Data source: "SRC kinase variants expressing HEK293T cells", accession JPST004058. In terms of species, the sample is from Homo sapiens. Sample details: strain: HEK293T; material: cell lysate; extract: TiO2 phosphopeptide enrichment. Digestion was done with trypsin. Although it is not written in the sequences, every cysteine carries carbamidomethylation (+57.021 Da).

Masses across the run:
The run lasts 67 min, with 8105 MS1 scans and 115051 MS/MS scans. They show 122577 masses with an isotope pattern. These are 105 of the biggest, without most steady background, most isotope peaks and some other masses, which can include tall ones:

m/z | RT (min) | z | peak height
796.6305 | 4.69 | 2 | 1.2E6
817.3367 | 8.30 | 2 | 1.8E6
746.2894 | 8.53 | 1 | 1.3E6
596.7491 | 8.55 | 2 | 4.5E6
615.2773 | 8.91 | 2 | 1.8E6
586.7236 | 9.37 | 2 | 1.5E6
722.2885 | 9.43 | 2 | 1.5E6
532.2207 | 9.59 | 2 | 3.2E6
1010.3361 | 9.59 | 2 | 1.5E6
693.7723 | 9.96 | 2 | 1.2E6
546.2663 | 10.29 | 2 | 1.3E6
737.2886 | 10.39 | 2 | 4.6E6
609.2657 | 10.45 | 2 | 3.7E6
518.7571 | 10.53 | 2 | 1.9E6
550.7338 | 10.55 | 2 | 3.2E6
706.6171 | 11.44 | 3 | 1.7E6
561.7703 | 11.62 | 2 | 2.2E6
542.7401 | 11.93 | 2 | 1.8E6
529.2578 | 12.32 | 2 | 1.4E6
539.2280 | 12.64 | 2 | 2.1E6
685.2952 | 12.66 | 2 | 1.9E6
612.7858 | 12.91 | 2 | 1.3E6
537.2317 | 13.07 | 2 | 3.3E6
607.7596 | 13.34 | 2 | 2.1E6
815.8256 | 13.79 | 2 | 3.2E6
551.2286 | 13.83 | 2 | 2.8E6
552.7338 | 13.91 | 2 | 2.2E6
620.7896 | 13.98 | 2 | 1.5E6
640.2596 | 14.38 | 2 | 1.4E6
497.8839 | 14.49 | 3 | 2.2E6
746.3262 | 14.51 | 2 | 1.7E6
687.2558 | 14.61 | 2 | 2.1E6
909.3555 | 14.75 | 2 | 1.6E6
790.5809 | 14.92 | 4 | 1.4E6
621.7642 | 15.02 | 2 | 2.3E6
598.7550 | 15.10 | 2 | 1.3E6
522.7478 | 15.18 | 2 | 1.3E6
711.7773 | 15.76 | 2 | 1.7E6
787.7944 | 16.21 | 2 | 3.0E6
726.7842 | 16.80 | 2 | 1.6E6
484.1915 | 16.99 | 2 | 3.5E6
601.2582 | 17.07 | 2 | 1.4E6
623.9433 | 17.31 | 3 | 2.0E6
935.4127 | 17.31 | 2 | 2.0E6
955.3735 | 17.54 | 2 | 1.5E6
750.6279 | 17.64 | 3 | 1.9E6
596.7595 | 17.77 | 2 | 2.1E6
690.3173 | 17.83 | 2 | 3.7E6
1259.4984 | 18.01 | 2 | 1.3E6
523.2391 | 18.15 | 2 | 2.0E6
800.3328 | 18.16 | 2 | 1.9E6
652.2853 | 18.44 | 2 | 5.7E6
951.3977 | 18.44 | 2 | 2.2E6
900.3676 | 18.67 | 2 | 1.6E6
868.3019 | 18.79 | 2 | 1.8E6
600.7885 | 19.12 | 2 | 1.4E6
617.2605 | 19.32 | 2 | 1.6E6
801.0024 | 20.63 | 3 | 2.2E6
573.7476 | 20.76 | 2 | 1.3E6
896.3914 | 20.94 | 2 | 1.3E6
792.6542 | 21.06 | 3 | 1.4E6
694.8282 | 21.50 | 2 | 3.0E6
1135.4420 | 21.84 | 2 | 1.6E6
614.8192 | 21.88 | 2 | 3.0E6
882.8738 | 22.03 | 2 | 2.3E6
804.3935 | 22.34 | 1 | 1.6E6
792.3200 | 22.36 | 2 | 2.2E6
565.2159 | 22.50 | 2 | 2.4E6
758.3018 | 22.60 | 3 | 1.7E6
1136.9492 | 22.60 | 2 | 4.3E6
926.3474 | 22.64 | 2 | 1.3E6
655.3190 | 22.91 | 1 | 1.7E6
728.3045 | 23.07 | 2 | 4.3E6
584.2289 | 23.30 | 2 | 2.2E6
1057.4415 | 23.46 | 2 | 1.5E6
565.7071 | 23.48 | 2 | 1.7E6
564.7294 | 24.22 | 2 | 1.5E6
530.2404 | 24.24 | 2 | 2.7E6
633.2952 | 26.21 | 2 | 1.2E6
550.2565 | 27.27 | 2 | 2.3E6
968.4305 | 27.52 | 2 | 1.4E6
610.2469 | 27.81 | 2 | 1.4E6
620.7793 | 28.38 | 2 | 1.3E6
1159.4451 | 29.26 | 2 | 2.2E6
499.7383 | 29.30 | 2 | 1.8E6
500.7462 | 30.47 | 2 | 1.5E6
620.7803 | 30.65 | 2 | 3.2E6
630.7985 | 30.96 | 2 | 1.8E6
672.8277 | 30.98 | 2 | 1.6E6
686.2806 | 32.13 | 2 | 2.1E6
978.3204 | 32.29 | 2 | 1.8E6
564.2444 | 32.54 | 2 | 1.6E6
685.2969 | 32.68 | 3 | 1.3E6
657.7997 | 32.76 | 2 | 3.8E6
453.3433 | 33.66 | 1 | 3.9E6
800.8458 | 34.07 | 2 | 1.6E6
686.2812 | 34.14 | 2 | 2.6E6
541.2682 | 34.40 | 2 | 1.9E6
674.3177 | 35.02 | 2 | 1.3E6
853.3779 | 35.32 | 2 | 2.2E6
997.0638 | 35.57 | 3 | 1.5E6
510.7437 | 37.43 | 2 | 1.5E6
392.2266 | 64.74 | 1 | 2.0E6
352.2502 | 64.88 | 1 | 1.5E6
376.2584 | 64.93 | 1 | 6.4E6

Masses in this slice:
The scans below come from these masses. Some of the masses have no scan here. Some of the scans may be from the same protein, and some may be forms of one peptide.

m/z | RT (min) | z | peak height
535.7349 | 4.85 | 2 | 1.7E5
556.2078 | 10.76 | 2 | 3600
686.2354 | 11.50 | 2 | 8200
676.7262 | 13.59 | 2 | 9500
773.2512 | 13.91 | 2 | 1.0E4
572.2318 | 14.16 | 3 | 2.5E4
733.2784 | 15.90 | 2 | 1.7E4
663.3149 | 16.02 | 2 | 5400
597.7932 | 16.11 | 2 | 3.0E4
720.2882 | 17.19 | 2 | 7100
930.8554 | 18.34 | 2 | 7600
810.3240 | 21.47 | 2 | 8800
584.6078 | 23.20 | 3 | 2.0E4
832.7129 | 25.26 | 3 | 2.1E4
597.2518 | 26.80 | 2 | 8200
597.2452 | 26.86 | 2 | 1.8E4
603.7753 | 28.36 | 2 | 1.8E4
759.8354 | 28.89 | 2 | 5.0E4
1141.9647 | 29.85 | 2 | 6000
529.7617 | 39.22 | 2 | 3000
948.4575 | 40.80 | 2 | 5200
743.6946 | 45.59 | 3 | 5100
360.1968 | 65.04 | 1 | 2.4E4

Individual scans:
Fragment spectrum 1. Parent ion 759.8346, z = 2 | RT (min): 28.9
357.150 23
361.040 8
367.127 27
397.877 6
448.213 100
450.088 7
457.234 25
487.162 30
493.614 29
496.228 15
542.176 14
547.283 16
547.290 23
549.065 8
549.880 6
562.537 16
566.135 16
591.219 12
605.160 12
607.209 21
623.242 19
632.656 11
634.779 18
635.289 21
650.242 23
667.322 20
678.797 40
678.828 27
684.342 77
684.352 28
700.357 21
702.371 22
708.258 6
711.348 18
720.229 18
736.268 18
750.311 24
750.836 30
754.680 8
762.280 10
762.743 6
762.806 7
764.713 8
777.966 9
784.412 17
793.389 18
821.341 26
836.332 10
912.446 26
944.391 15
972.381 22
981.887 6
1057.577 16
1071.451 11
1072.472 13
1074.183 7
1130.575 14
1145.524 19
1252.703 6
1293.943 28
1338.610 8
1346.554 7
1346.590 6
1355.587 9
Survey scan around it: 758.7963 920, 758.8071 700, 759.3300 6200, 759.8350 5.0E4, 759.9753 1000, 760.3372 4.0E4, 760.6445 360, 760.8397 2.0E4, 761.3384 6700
Candidate: YSLY(ph)EVHVSGER [secure]
Peaks accounted for: 448.213 y(4), 684.342 y(6), 750.836 precursor-18^2, 912.446 y(8), 972.381 b(7), 607.209 b(4), 667.322 y(6)-17, 634.779 y(10)^2, 736.268 b(5), 547.283 y(5), 944.391 a(7), 1071.451 b(8), 1355.587 y(11), 708.258 a(5)

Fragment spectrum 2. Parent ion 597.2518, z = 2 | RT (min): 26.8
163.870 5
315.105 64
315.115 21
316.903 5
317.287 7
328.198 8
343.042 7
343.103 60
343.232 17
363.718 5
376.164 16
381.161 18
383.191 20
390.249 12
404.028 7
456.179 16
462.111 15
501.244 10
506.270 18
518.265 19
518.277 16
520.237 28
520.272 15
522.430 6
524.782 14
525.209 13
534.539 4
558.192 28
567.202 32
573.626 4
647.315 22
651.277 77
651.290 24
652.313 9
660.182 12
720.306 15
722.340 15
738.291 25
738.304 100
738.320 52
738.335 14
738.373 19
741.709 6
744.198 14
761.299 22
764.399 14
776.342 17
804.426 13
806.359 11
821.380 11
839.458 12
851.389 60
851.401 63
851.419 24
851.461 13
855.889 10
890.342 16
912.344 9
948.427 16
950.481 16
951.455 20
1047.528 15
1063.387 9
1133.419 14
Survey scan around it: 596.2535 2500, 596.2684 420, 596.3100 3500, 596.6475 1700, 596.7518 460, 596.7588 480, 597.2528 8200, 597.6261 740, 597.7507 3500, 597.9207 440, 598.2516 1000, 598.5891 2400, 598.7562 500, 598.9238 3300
Candidate: Y(ph)VLSMSEER [secure]
Peaks accounted for: 738.304 y(6), 651.277 y(5), 343.103 b(2), 851.389 y(7), 520.237 y(4), 761.299 b(6), 315.115 a(2), 890.342 b(7), 720.306 y(6)-18, 525.209 b(4)-18

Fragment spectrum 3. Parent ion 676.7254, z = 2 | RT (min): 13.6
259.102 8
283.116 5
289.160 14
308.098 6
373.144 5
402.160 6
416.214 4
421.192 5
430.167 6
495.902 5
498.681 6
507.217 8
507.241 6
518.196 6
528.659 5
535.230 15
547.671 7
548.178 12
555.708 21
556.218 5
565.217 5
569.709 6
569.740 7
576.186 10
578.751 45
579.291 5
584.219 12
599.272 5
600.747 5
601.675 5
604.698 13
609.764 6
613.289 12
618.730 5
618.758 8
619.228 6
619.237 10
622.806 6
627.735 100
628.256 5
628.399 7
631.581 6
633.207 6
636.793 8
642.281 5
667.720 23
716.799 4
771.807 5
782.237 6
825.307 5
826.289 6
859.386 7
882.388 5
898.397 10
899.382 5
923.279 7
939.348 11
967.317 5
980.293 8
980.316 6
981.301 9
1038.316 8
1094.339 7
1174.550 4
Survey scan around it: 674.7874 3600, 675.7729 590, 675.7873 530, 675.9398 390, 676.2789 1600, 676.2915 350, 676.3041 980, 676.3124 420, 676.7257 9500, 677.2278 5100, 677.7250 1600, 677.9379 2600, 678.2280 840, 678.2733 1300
Candidate: SGGGGGGGGS(ph)S(ph)WGGR [secure]
Peaks accounted for: 627.735 precursor-98^2, 667.720 precursor-18^2, 555.708 y(13)-98^2, 289.160 y(3), 604.698 y(13)^2, 584.219 y(14)-98^2, 939.348 y(10)-98, 576.186 y(12)^2, 981.301 y(9) M+1, 259.102 b(4), 980.293 y(9), 923.279 y(8), 547.671 y(11)^2, 1094.339 y(11), 430.167 b(7), 498.681 y(11)-98^2, 633.207 y(14)^2, 825.307 y(8)-98, 373.144 b(6)

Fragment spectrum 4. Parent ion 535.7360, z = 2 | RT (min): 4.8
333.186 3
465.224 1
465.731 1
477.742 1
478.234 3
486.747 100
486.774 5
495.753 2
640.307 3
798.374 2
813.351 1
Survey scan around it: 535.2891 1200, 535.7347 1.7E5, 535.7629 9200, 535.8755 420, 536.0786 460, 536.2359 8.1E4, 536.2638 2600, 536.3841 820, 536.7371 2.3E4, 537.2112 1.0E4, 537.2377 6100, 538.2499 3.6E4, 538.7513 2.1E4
Candidate: AVS(ph)REDSAR [favoured]
Peaks accounted for: 486.747 precursor-98^2, 640.307 b(6)-98, 333.186 y(3), 798.374 b(8)-98

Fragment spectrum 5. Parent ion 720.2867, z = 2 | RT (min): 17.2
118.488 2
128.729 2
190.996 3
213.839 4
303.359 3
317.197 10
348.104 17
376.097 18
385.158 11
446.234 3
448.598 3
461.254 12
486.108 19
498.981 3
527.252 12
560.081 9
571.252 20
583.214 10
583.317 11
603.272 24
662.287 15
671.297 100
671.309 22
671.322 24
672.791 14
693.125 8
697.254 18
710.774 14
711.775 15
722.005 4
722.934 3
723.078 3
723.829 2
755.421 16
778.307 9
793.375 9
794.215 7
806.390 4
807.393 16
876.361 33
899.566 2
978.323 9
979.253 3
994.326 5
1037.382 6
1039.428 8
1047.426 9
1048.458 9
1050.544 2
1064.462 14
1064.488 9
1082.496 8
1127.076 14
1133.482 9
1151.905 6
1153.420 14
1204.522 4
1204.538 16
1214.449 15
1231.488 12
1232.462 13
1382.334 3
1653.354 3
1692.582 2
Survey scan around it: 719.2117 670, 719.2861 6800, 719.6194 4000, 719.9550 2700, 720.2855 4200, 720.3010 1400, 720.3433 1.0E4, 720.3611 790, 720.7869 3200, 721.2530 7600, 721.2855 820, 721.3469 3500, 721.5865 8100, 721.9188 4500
Candidate: HAS(ph)EECSLEAAR [secure]
Peaks accounted for: 671.297 precursor-98^2, 376.097 b(3), 348.104 a(3), 1214.449 y(10)-17, 711.775 precursor-17^2, 1064.462 y(9), 1231.488 y(10), 317.197 y(3), 1047.426 y(9)-17, 1133.482 y(10)-98, 794.215 b(6), 994.326 b(8), 806.390 y(7), 1204.522 y(11)-98, 446.234 y(4)

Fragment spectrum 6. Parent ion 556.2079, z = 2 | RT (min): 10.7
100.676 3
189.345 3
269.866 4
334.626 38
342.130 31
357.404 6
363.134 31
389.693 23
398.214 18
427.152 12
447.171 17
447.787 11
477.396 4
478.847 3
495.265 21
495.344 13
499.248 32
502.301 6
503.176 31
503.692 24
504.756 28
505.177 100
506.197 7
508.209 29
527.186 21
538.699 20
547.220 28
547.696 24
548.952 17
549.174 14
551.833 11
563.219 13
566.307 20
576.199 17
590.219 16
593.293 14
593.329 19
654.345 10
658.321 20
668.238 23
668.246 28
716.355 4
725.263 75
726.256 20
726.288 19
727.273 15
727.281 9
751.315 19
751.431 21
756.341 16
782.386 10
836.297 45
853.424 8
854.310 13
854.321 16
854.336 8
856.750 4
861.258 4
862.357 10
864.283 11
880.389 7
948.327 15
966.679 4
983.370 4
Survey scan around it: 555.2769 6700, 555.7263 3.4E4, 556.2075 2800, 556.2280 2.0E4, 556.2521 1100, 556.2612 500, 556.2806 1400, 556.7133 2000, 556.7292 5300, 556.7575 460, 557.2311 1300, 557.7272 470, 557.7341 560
Candidate: QEEGYY(ph)SR [probable]
Peaks accounted for: 505.177 y(3), 725.263 y(5), 836.297 y(6)-18, 334.626 y(4)^2, 363.134 y(5)^2, 668.246 y(4), 547.696 precursor-17^2, 590.219 b(5)-17, 854.310 y(6), 427.152 b(4)-17, 983.370 y(7)

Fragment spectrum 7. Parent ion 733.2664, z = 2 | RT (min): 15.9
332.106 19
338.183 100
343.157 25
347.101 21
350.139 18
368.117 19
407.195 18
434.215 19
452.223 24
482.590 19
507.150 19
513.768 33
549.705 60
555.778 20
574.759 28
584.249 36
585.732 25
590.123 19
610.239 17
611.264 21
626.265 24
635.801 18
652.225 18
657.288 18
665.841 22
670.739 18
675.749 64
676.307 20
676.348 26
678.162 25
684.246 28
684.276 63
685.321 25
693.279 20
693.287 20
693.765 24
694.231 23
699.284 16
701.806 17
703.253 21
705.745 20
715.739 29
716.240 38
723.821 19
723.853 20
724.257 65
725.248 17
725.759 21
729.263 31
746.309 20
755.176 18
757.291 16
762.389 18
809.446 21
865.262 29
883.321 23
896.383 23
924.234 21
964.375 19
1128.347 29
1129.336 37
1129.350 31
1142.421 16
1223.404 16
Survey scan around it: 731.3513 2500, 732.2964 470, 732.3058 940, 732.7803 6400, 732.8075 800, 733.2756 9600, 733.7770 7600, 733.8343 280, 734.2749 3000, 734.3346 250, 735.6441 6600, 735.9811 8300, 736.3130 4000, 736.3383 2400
Candidate: DHDY(ph)RDMDYR [secure]
Peaks accounted for: 338.183 y(2), 724.257 precursor-18^2, 675.749 y(9)^2, 684.276 precursor-98^2, 549.705 y(7)^2, 584.249 y(4), 1129.350 b(8) M+1, 1128.347 b(8), 865.262 b(6)-17, 368.117 b(3), 652.225 internal HDY(ph)R, 350.139 y(5)^2, 699.284 y(5)

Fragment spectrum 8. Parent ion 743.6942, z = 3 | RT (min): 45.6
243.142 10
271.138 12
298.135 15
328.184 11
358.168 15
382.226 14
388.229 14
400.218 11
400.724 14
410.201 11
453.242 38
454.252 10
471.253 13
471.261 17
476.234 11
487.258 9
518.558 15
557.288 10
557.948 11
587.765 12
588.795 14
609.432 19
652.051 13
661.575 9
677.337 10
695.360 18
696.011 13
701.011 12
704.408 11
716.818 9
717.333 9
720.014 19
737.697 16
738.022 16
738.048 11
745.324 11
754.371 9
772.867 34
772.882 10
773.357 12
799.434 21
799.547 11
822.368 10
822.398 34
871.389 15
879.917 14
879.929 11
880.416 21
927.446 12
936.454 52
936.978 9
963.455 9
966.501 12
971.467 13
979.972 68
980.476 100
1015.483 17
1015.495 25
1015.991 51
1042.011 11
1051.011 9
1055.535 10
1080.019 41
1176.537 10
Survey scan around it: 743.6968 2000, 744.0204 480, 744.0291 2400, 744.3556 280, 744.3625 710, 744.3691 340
Candidate: AGAASLDVIQEVEY(ph)VKEEAK [probable]
Peaks accounted for: 980.476 y(16)^2 M+1, 979.972 y(16)^2, 936.454 y(15)^2, 1015.991 y(17)^2 M+1, 453.242 b(6)-18, 822.398 y(13)^2, 772.867 y(12)^2, 1015.495 y(17)^2, 880.416 y(14)^2 M+1, 720.014 y(19)^3, 738.022 precursor-17^3, 737.697 precursor-18^3, 871.389 y(14)-17^2, 358.168 b(5), 879.917 y(14)^2, 471.253 b(6), 971.467 y(16)-17^2, 271.138 b(4), 927.446 y(15)-18^2, 587.765 y(9)^2, 701.011 y(18)^3, 328.184 internal LDV, 476.234 y(4), 1042.011 y(18)-18^2, 1055.535 b(11), 1051.011 y(18)^2

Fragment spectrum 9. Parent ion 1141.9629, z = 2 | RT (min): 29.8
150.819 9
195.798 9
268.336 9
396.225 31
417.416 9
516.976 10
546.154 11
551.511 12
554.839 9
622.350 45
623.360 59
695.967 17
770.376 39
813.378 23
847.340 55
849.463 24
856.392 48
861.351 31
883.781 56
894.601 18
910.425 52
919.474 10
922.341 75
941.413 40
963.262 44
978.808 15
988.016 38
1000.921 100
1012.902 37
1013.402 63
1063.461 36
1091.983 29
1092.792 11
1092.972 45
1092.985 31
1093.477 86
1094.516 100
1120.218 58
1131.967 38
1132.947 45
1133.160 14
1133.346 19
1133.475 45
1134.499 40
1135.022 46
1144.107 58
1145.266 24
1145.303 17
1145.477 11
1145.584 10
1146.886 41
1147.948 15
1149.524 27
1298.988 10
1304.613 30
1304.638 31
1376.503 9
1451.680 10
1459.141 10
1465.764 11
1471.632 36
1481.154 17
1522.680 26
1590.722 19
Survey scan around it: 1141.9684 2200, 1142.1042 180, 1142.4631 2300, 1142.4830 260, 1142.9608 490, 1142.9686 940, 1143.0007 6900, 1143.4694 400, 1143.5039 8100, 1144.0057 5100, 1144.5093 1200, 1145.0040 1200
Candidate: S(ph)KSQDADS(ph)PGSSGAPENLTFK [uncertain] / S(ph)KS(ph)QDADSPGSSGAPENLTFK [outside chance]
Too few site-determining ions to place the modification firmly.
Peaks accounted for, taking the likeliest candidate: 1093.477 precursor-98^2 M+1, 1092.972 precursor-98^2, 1132.947 precursor-18^2, 622.350 y(5), 1471.632 y(14), 1304.638 y(13), 1133.346 b(10), 919.474 y(8)

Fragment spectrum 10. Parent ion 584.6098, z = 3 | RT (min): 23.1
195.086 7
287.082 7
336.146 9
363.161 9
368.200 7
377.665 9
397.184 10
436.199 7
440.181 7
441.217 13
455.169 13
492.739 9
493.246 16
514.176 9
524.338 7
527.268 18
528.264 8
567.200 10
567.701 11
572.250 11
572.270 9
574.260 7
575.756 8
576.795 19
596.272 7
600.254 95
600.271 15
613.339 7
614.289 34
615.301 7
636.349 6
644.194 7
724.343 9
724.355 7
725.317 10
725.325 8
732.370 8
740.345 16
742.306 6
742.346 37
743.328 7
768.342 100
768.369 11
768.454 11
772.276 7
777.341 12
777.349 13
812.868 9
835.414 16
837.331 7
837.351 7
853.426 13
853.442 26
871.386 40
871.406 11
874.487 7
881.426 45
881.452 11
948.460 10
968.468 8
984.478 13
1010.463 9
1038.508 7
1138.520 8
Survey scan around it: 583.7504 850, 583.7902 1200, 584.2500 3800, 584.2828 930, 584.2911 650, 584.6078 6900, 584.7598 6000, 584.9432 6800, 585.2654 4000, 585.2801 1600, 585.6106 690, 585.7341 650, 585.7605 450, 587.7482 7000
Candidate: RTY(ph)VPALEQSADGHK [secure]
Peaks accounted for: 768.342 b(6), 600.254 b(4), 881.426 b(7), 871.386 y(8), 742.346 y(7), 614.289 y(6), 740.345 a(6), 441.217 b(7)^2, 853.426 a(7), 984.478 y(9), 725.317 y(7)-17, 1010.463 b(8), 724.343 y(7)-18, 492.739 y(9)^2, 363.161 y(7)-17^2, 528.264 y(10)^2, 1138.520 b(9), 436.199 y(8)^2, 195.086 internal GH, 596.272 y(6)-18

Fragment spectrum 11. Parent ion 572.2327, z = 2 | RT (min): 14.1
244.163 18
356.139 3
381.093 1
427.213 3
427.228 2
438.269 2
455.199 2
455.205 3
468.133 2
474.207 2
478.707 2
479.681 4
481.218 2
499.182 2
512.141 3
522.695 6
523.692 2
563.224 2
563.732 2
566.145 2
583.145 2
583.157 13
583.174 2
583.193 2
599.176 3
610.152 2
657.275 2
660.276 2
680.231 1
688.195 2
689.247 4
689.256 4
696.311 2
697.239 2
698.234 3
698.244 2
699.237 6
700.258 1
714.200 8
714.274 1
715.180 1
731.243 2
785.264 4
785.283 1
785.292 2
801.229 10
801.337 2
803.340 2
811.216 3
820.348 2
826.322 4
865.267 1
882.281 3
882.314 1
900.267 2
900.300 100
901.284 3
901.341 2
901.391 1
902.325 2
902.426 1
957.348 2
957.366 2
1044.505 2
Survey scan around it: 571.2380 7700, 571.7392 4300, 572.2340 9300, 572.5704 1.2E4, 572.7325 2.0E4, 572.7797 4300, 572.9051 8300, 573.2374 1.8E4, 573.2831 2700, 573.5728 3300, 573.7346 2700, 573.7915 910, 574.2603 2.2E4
Candidate: VSMHY(ph)SDPK [secure]
Peaks accounted for: 900.300 b(7), 244.163 y(2), 583.157 internal HY(ph)SD, 522.695 y(8)^2, 826.322 y(6), 689.256 y(5), 785.264 b(6), 427.213 a(4), 882.281 b(7)-18, 698.234 b(5), 356.139 internal SMH, 455.205 b(4), 957.348 y(7), 499.182 b(8)^2, 563.224 precursor-18^2, 680.231 b(5)-18, 381.093 internal HY(ph)

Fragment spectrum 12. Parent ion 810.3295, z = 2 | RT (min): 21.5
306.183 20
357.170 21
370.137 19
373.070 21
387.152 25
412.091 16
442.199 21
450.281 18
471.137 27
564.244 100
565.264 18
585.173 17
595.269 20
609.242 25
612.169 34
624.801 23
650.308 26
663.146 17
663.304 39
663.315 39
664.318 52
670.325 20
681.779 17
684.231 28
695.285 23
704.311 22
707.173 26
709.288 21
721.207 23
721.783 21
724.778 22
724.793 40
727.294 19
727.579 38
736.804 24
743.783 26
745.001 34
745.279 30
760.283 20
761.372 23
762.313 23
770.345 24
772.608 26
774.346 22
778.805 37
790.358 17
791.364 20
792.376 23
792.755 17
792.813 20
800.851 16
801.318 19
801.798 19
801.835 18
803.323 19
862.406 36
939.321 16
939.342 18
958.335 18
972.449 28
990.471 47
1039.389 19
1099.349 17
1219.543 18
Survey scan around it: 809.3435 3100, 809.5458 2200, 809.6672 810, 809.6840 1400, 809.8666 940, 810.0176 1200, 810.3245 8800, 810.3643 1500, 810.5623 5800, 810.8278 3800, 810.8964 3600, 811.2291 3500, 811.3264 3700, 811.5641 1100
Candidate: EQEY(ph)QAQVEEMR [secure]
Peaks accounted for: 564.244 y(4), 990.471 y(8), 663.315 y(5), 862.406 y(7), 612.169 b(4)-18, 972.449 y(8)-18, 387.152 b(3), 736.804 y(11)-18^2, 774.346 y(6)-17, 791.364 y(6), 801.318 precursor-18^2, 801.798 precursor-17^2, 1039.389 b(8)-17, 681.779 y(10)^2, 939.321 b(7)-18

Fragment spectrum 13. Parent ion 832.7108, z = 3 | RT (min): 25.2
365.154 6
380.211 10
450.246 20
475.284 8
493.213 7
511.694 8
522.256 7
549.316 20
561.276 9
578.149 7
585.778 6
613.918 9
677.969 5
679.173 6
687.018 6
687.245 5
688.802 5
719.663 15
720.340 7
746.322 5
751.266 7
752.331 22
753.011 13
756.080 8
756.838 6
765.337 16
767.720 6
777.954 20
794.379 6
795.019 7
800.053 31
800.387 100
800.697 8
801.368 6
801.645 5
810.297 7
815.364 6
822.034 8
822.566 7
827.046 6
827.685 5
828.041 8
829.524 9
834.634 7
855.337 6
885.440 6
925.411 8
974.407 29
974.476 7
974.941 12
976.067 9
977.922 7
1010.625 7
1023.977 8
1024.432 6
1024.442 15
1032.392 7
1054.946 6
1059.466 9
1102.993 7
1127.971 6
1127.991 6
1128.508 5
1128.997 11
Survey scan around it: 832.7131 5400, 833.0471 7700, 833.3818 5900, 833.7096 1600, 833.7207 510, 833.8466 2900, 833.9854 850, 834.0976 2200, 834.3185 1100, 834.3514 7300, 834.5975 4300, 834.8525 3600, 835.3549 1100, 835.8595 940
Candidate: LQHAVPADDGTTRS(ph)PS(ph)IDSIQK [uncertain] / LQHAVPADDGTTRS(ph)PSIDS(ph)IQK [outside chance] / LQHAVPADDGTT(ph)RS(ph)PSIDSIQK [outside chance] / LQHAVPADDGTT(ph)RSPS(ph)IDSIQK [outside chance]
Too few site-determining ions to place the modification firmly.
Peaks accounted for, taking the likeliest candidate: 800.053 precursor-98^3, 974.407 y(17)^2, 752.331 y(20)^3, 549.316 b(5), 450.246 b(4), 765.337 b(14)^2, 974.941 y(18)-98^2, 1059.466 y(19)^2, 925.411 y(17)-98^2, 475.284 y(4), 795.019 y(21)^3, 1127.991 y(20)^2, 756.838 b(14)-17^2, 1054.946 b(19)^2, 827.046 precursor-17^3

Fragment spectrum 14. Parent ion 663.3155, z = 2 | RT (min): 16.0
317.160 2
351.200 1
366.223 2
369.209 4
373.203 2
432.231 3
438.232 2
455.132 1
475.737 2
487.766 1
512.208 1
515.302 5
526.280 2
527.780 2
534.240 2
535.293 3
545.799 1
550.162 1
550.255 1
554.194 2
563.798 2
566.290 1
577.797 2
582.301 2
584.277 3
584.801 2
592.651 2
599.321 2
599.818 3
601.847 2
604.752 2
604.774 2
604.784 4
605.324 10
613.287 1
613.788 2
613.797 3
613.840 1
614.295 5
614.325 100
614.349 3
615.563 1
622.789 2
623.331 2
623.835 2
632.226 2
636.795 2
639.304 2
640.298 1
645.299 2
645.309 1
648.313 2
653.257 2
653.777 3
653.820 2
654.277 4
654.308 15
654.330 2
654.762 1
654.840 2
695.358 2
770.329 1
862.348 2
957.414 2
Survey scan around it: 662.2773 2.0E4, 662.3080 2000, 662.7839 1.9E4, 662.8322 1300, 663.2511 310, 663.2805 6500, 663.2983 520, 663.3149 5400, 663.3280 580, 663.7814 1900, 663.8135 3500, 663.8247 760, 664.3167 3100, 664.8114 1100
Candidate: TGPLSTSS(ph)PSRR [favoured] / TGPLS(ph)TSSPSRR [outside chance] / TGPLSTS(ph)SPSRR [outside chance]
Too few site-determining ions to place the modification firmly.
Peaks accounted for, taking the likeliest candidate: 614.325 precursor-98^2, 654.308 precursor-18^2, 515.302 y(4), 369.209 b(4), 584.277 y(10)^2, 535.293 y(10)-98^2, 957.414 y(8), 653.257 internal PLSTSS(ph), 563.798 y(11)-98^2, 438.232 b(5)-18, 351.200 b(4)-18

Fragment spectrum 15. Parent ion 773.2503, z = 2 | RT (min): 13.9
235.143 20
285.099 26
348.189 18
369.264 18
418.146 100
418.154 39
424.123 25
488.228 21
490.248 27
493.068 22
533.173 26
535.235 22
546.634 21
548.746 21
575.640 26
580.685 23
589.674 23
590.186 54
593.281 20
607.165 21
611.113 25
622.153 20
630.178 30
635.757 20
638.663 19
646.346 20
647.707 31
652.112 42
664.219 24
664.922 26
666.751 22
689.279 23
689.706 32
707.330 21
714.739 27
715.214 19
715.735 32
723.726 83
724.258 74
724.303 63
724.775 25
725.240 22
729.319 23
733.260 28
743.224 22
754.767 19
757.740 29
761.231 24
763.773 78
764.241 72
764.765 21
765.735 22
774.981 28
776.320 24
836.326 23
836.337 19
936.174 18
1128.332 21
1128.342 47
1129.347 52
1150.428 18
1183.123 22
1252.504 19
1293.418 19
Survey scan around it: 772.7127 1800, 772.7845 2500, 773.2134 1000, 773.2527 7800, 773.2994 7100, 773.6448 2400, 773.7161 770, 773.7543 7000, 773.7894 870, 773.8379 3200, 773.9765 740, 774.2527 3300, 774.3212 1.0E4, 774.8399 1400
Compared with scan 7, the neutral mass is about 79.97 Da heavier. Recurring here: scan 7's b(8). Shifted by that mass, divided by the ion's charge: that scan's y(2) to 418.146, y(4) to 664.219, y(9)^2 to 715.735.
Candidate: DHDY(ph)RDMDY(ph)R [secure]
Peaks accounted for: 418.146 y(2), 724.258 precursor-98^2, 764.241 precursor-18^2, 1129.347 b(8) M+1, 1128.342 b(8), 715.735 y(9)^2, 533.173 y(3), 664.219 y(4), 761.231 y(5)-18, 580.685 y(7)-18^2, 1293.418 y(8)

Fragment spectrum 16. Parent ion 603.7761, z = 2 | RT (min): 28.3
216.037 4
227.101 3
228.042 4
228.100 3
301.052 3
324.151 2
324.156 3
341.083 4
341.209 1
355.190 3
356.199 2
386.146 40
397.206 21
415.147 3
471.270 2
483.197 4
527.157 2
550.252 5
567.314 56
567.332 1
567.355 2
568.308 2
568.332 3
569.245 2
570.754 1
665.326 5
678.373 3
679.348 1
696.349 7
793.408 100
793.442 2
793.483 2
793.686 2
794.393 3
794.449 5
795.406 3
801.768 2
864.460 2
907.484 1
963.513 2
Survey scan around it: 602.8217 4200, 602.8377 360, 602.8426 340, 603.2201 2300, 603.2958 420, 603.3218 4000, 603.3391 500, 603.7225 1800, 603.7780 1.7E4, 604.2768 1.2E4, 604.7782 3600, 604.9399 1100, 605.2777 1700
Candidate: Y(ph)GIPEPPEPK [secure]
Peaks accounted for: 793.408 y(7), 567.314 y(5), 386.146 a(3), 397.206 y(7)^2, 696.349 y(6), 550.252 internal PEPPE, 227.101 internal PE, 324.156 internal PEP, 301.052 b(2), 963.513 y(9)

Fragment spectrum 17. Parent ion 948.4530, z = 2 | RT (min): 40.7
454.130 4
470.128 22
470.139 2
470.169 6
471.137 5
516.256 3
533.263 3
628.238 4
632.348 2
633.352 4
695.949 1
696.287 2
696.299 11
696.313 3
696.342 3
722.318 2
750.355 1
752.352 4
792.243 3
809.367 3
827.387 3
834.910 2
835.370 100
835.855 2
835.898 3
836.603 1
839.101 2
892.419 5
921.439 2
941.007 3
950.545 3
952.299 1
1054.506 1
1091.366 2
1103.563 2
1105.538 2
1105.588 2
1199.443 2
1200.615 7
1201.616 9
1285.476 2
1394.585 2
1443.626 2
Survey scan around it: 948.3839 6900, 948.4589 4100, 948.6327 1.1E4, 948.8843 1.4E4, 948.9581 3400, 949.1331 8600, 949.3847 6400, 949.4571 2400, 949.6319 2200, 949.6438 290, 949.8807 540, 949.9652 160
Candidate: LLPEY(ph)PGVLSDVQEEK [probable]
Peaks accounted for: 835.370 y(14)^2, 470.128 internal PEY(ph), 696.299 b(5), 1201.616 y(11) M+1, 1200.615 y(11), 533.263 y(4), 1103.563 y(10), 1443.626 y(12), 722.318 y(12)^2

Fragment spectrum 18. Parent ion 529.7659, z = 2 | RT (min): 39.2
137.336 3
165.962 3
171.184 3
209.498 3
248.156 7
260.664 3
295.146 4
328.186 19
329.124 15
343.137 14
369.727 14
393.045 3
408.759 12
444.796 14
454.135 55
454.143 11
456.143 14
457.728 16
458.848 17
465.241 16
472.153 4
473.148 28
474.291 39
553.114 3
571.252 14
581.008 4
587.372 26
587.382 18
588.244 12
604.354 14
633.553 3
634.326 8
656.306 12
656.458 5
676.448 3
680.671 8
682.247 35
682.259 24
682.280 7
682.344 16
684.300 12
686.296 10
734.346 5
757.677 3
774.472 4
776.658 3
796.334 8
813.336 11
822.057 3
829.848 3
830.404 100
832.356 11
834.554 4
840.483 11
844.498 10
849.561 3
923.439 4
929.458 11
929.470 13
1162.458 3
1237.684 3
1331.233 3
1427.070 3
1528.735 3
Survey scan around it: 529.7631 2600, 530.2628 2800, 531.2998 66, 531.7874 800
Candidate: EVY(ph)LDLVK [probable]
Peaks accounted for: 830.404 y(6), 454.135 b(3)-18, 474.291 y(4), 682.247 b(5)-18, 587.372 y(5), 328.186 internal DLV, 465.241 y(7)^2, 929.470 y(7), 813.336 b(6), 472.153 b(3)

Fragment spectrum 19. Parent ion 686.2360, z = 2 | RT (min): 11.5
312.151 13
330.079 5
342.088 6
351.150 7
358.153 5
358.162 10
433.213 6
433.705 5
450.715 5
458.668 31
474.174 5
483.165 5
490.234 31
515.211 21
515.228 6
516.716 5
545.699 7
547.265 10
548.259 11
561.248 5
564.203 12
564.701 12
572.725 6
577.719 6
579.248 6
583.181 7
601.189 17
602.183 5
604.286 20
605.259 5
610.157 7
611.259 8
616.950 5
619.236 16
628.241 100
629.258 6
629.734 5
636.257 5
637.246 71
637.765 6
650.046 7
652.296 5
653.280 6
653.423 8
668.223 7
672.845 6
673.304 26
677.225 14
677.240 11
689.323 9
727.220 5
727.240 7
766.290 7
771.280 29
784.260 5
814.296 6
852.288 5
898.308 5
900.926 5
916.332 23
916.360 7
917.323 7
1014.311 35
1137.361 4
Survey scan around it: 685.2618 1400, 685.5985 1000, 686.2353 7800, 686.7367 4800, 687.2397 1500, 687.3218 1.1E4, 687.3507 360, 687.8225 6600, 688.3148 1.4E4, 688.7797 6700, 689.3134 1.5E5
Candidate: EDIY(ph)S(ph)GGGGGGSR [secure]
Peaks accounted for: 637.246 precursor-98^2, 1014.311 y(10), 458.668 y(10)-98^2, 490.234 y(6), 771.280 y(9), 673.304 y(9)-98, 916.332 y(10)-98, 515.211 y(11)-98^2, 604.286 y(8), 601.189 b(4), 677.225 precursor-18^2, 564.701 y(11)^2 M+1, 564.203 y(11)^2, 547.265 y(7), 358.162 b(3), 583.181 b(4)-18, 727.240 b(6)-98, 433.213 y(5), 572.725 y(12)-98^2, 898.308 b(9)-98, 784.260 b(7)-98

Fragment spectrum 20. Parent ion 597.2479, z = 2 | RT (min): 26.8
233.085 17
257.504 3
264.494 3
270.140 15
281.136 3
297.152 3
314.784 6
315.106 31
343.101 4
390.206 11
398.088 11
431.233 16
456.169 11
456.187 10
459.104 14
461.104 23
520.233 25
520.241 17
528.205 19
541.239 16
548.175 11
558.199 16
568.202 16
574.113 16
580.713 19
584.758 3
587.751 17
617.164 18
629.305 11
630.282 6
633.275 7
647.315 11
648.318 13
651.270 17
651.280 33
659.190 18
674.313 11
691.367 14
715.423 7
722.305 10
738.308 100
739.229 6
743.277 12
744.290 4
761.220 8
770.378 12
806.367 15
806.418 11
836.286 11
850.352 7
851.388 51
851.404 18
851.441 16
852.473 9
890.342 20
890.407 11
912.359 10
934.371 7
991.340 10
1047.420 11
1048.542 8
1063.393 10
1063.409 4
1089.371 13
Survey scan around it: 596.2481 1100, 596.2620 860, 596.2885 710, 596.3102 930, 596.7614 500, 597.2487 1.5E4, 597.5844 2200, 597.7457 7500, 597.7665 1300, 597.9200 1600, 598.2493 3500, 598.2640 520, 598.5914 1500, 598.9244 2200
Same precursor as scan 2 and at about the same time. Recurring here: scan 2's b(2), b(7), y(4), y(5), y(6) and y(7).
Candidate: Y(ph)VLSMSEER [secure]
Peaks accounted for: 738.308 y(6), 851.388 y(7), 651.280 y(5), 315.106 a(2), 520.233 y(4), 890.342 b(7), 431.233 internal VLSM, 743.277 b(6)-18, 456.187 b(3), 633.275 y(5)-18, 343.101 b(2)

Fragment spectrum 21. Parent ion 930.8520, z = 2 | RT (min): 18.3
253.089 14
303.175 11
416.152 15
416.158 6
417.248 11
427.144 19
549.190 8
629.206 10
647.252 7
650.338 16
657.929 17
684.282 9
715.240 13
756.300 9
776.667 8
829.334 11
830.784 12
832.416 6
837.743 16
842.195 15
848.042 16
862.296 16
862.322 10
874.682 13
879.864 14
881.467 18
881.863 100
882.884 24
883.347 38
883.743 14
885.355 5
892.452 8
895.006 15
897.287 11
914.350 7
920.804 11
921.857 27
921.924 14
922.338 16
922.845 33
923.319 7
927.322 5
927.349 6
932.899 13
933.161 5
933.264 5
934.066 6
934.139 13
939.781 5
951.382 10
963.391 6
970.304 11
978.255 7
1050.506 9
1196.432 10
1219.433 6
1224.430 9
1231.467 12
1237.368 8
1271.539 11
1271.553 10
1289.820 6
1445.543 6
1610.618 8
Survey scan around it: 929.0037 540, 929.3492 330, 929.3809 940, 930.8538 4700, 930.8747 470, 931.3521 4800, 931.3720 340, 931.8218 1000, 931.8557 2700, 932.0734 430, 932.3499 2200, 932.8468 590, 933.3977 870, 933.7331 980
Candidate: HDYDDS(ph)SEEQSAEIR [uncertain] / HDYDDSS(ph)EEQSAEIR [uncertain]
Too few site-determining ions to place the modification firmly.
Peaks accounted for, taking the likeliest candidate: 881.863 precursor-98^2, 922.845 precursor-17^2 M+1, 922.338 precursor-17^2, 715.240 b(6)-98, 417.248 y(3), 862.322 y(14)^2, 416.158 b(3), 832.416 y(7), 1445.543 y(12)

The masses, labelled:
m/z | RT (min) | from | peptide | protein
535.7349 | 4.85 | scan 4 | AVS(ph)REDSAR (uncertain) | HNRNPA0, if the peptide is right
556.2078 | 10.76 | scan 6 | QEEGYY(ph)SR | AFDN
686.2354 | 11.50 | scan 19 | EDIY(ph)S(ph)GGGGGGSR | HNRNPA0
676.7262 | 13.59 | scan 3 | SGGGGGGGGS(ph)S(ph)WGGR | HNRNPA0
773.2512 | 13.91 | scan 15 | DHDY(ph)RDMDY(ph)R | RBM10
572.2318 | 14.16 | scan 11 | VSMHY(ph)SDPK | RBM10
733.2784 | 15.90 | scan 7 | DHDY(ph)RDMDYR | RBM10
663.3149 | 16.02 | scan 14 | TGPLSTSS(ph)PSRR (site uncertain) | SLX4
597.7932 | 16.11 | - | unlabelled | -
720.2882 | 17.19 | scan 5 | HAS(ph)EECSLEAAR | SLX4
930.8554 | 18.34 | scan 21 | HDYDDS(ph)SEEQSAEIR (site uncertain) | a variant or close relative of RBM10
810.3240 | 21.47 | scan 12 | EQEY(ph)QAQVEEMR | CIT
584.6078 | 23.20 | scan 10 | RTY(ph)VPALEQSADGHK | RBM10
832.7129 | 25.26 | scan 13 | LQHAVPADDGTTRS(ph)PS(ph)IDSIQK (only a guess) | PKP4, if the peptide is right
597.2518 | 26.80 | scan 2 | Y(ph)VLSMSEER | DDX41
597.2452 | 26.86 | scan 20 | Y(ph)VLSMSEER | DDX41
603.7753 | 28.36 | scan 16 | Y(ph)GIPEPPEPK | RBM10 (or a close relative)
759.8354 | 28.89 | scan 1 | YSLY(ph)EVHVSGER | AFDN
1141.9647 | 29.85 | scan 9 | S(ph)KSQDADS(ph)PGSSGAPENLTFK (site uncertain) | AFDN
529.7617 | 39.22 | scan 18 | EVY(ph)LDLVK | TOM1L1
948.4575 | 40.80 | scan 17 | LLPEY(ph)PGVLSDVQEEK | DHFR
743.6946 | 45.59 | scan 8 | AGAASLDVIQEVEY(ph)VKEEAK | DDX41
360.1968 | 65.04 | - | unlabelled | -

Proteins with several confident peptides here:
- Scans 1, 6 and 9: 3 peptides of Afadin (AFDN, P55196). These scans cover residues 91-102, 1652-1659 and 1772-1792 of its 1824 residues.
- Scans 2, 8 and 20: 2 peptides of Probable ATP-dependent RNA helicase DDX41 (DDX41, Q9UJV9). These scans cover residues 151-159 and 401-420 of its 622 residues.
- Scans 3 and 19: 2 peptides of Heterogeneous nuclear ribonucleoprotein A0 (HNRNPA0, Q13151). These scans cover residues 177-189 and 270-284 of its 305 residues. Scan 4 may belong here too.
- Scans 5 and 14: 2 peptides of Structure-specific endonuclease subunit SLX4 (SLX4, Q8IY92). These scans cover residues 226-237 and 1446-1457 of its 1834 residues.
- Scans 7, 10, 11, 15, 16 and 21: 5 peptides of RNA-binding protein 10 (RBM10, P98175) or of its close relatives.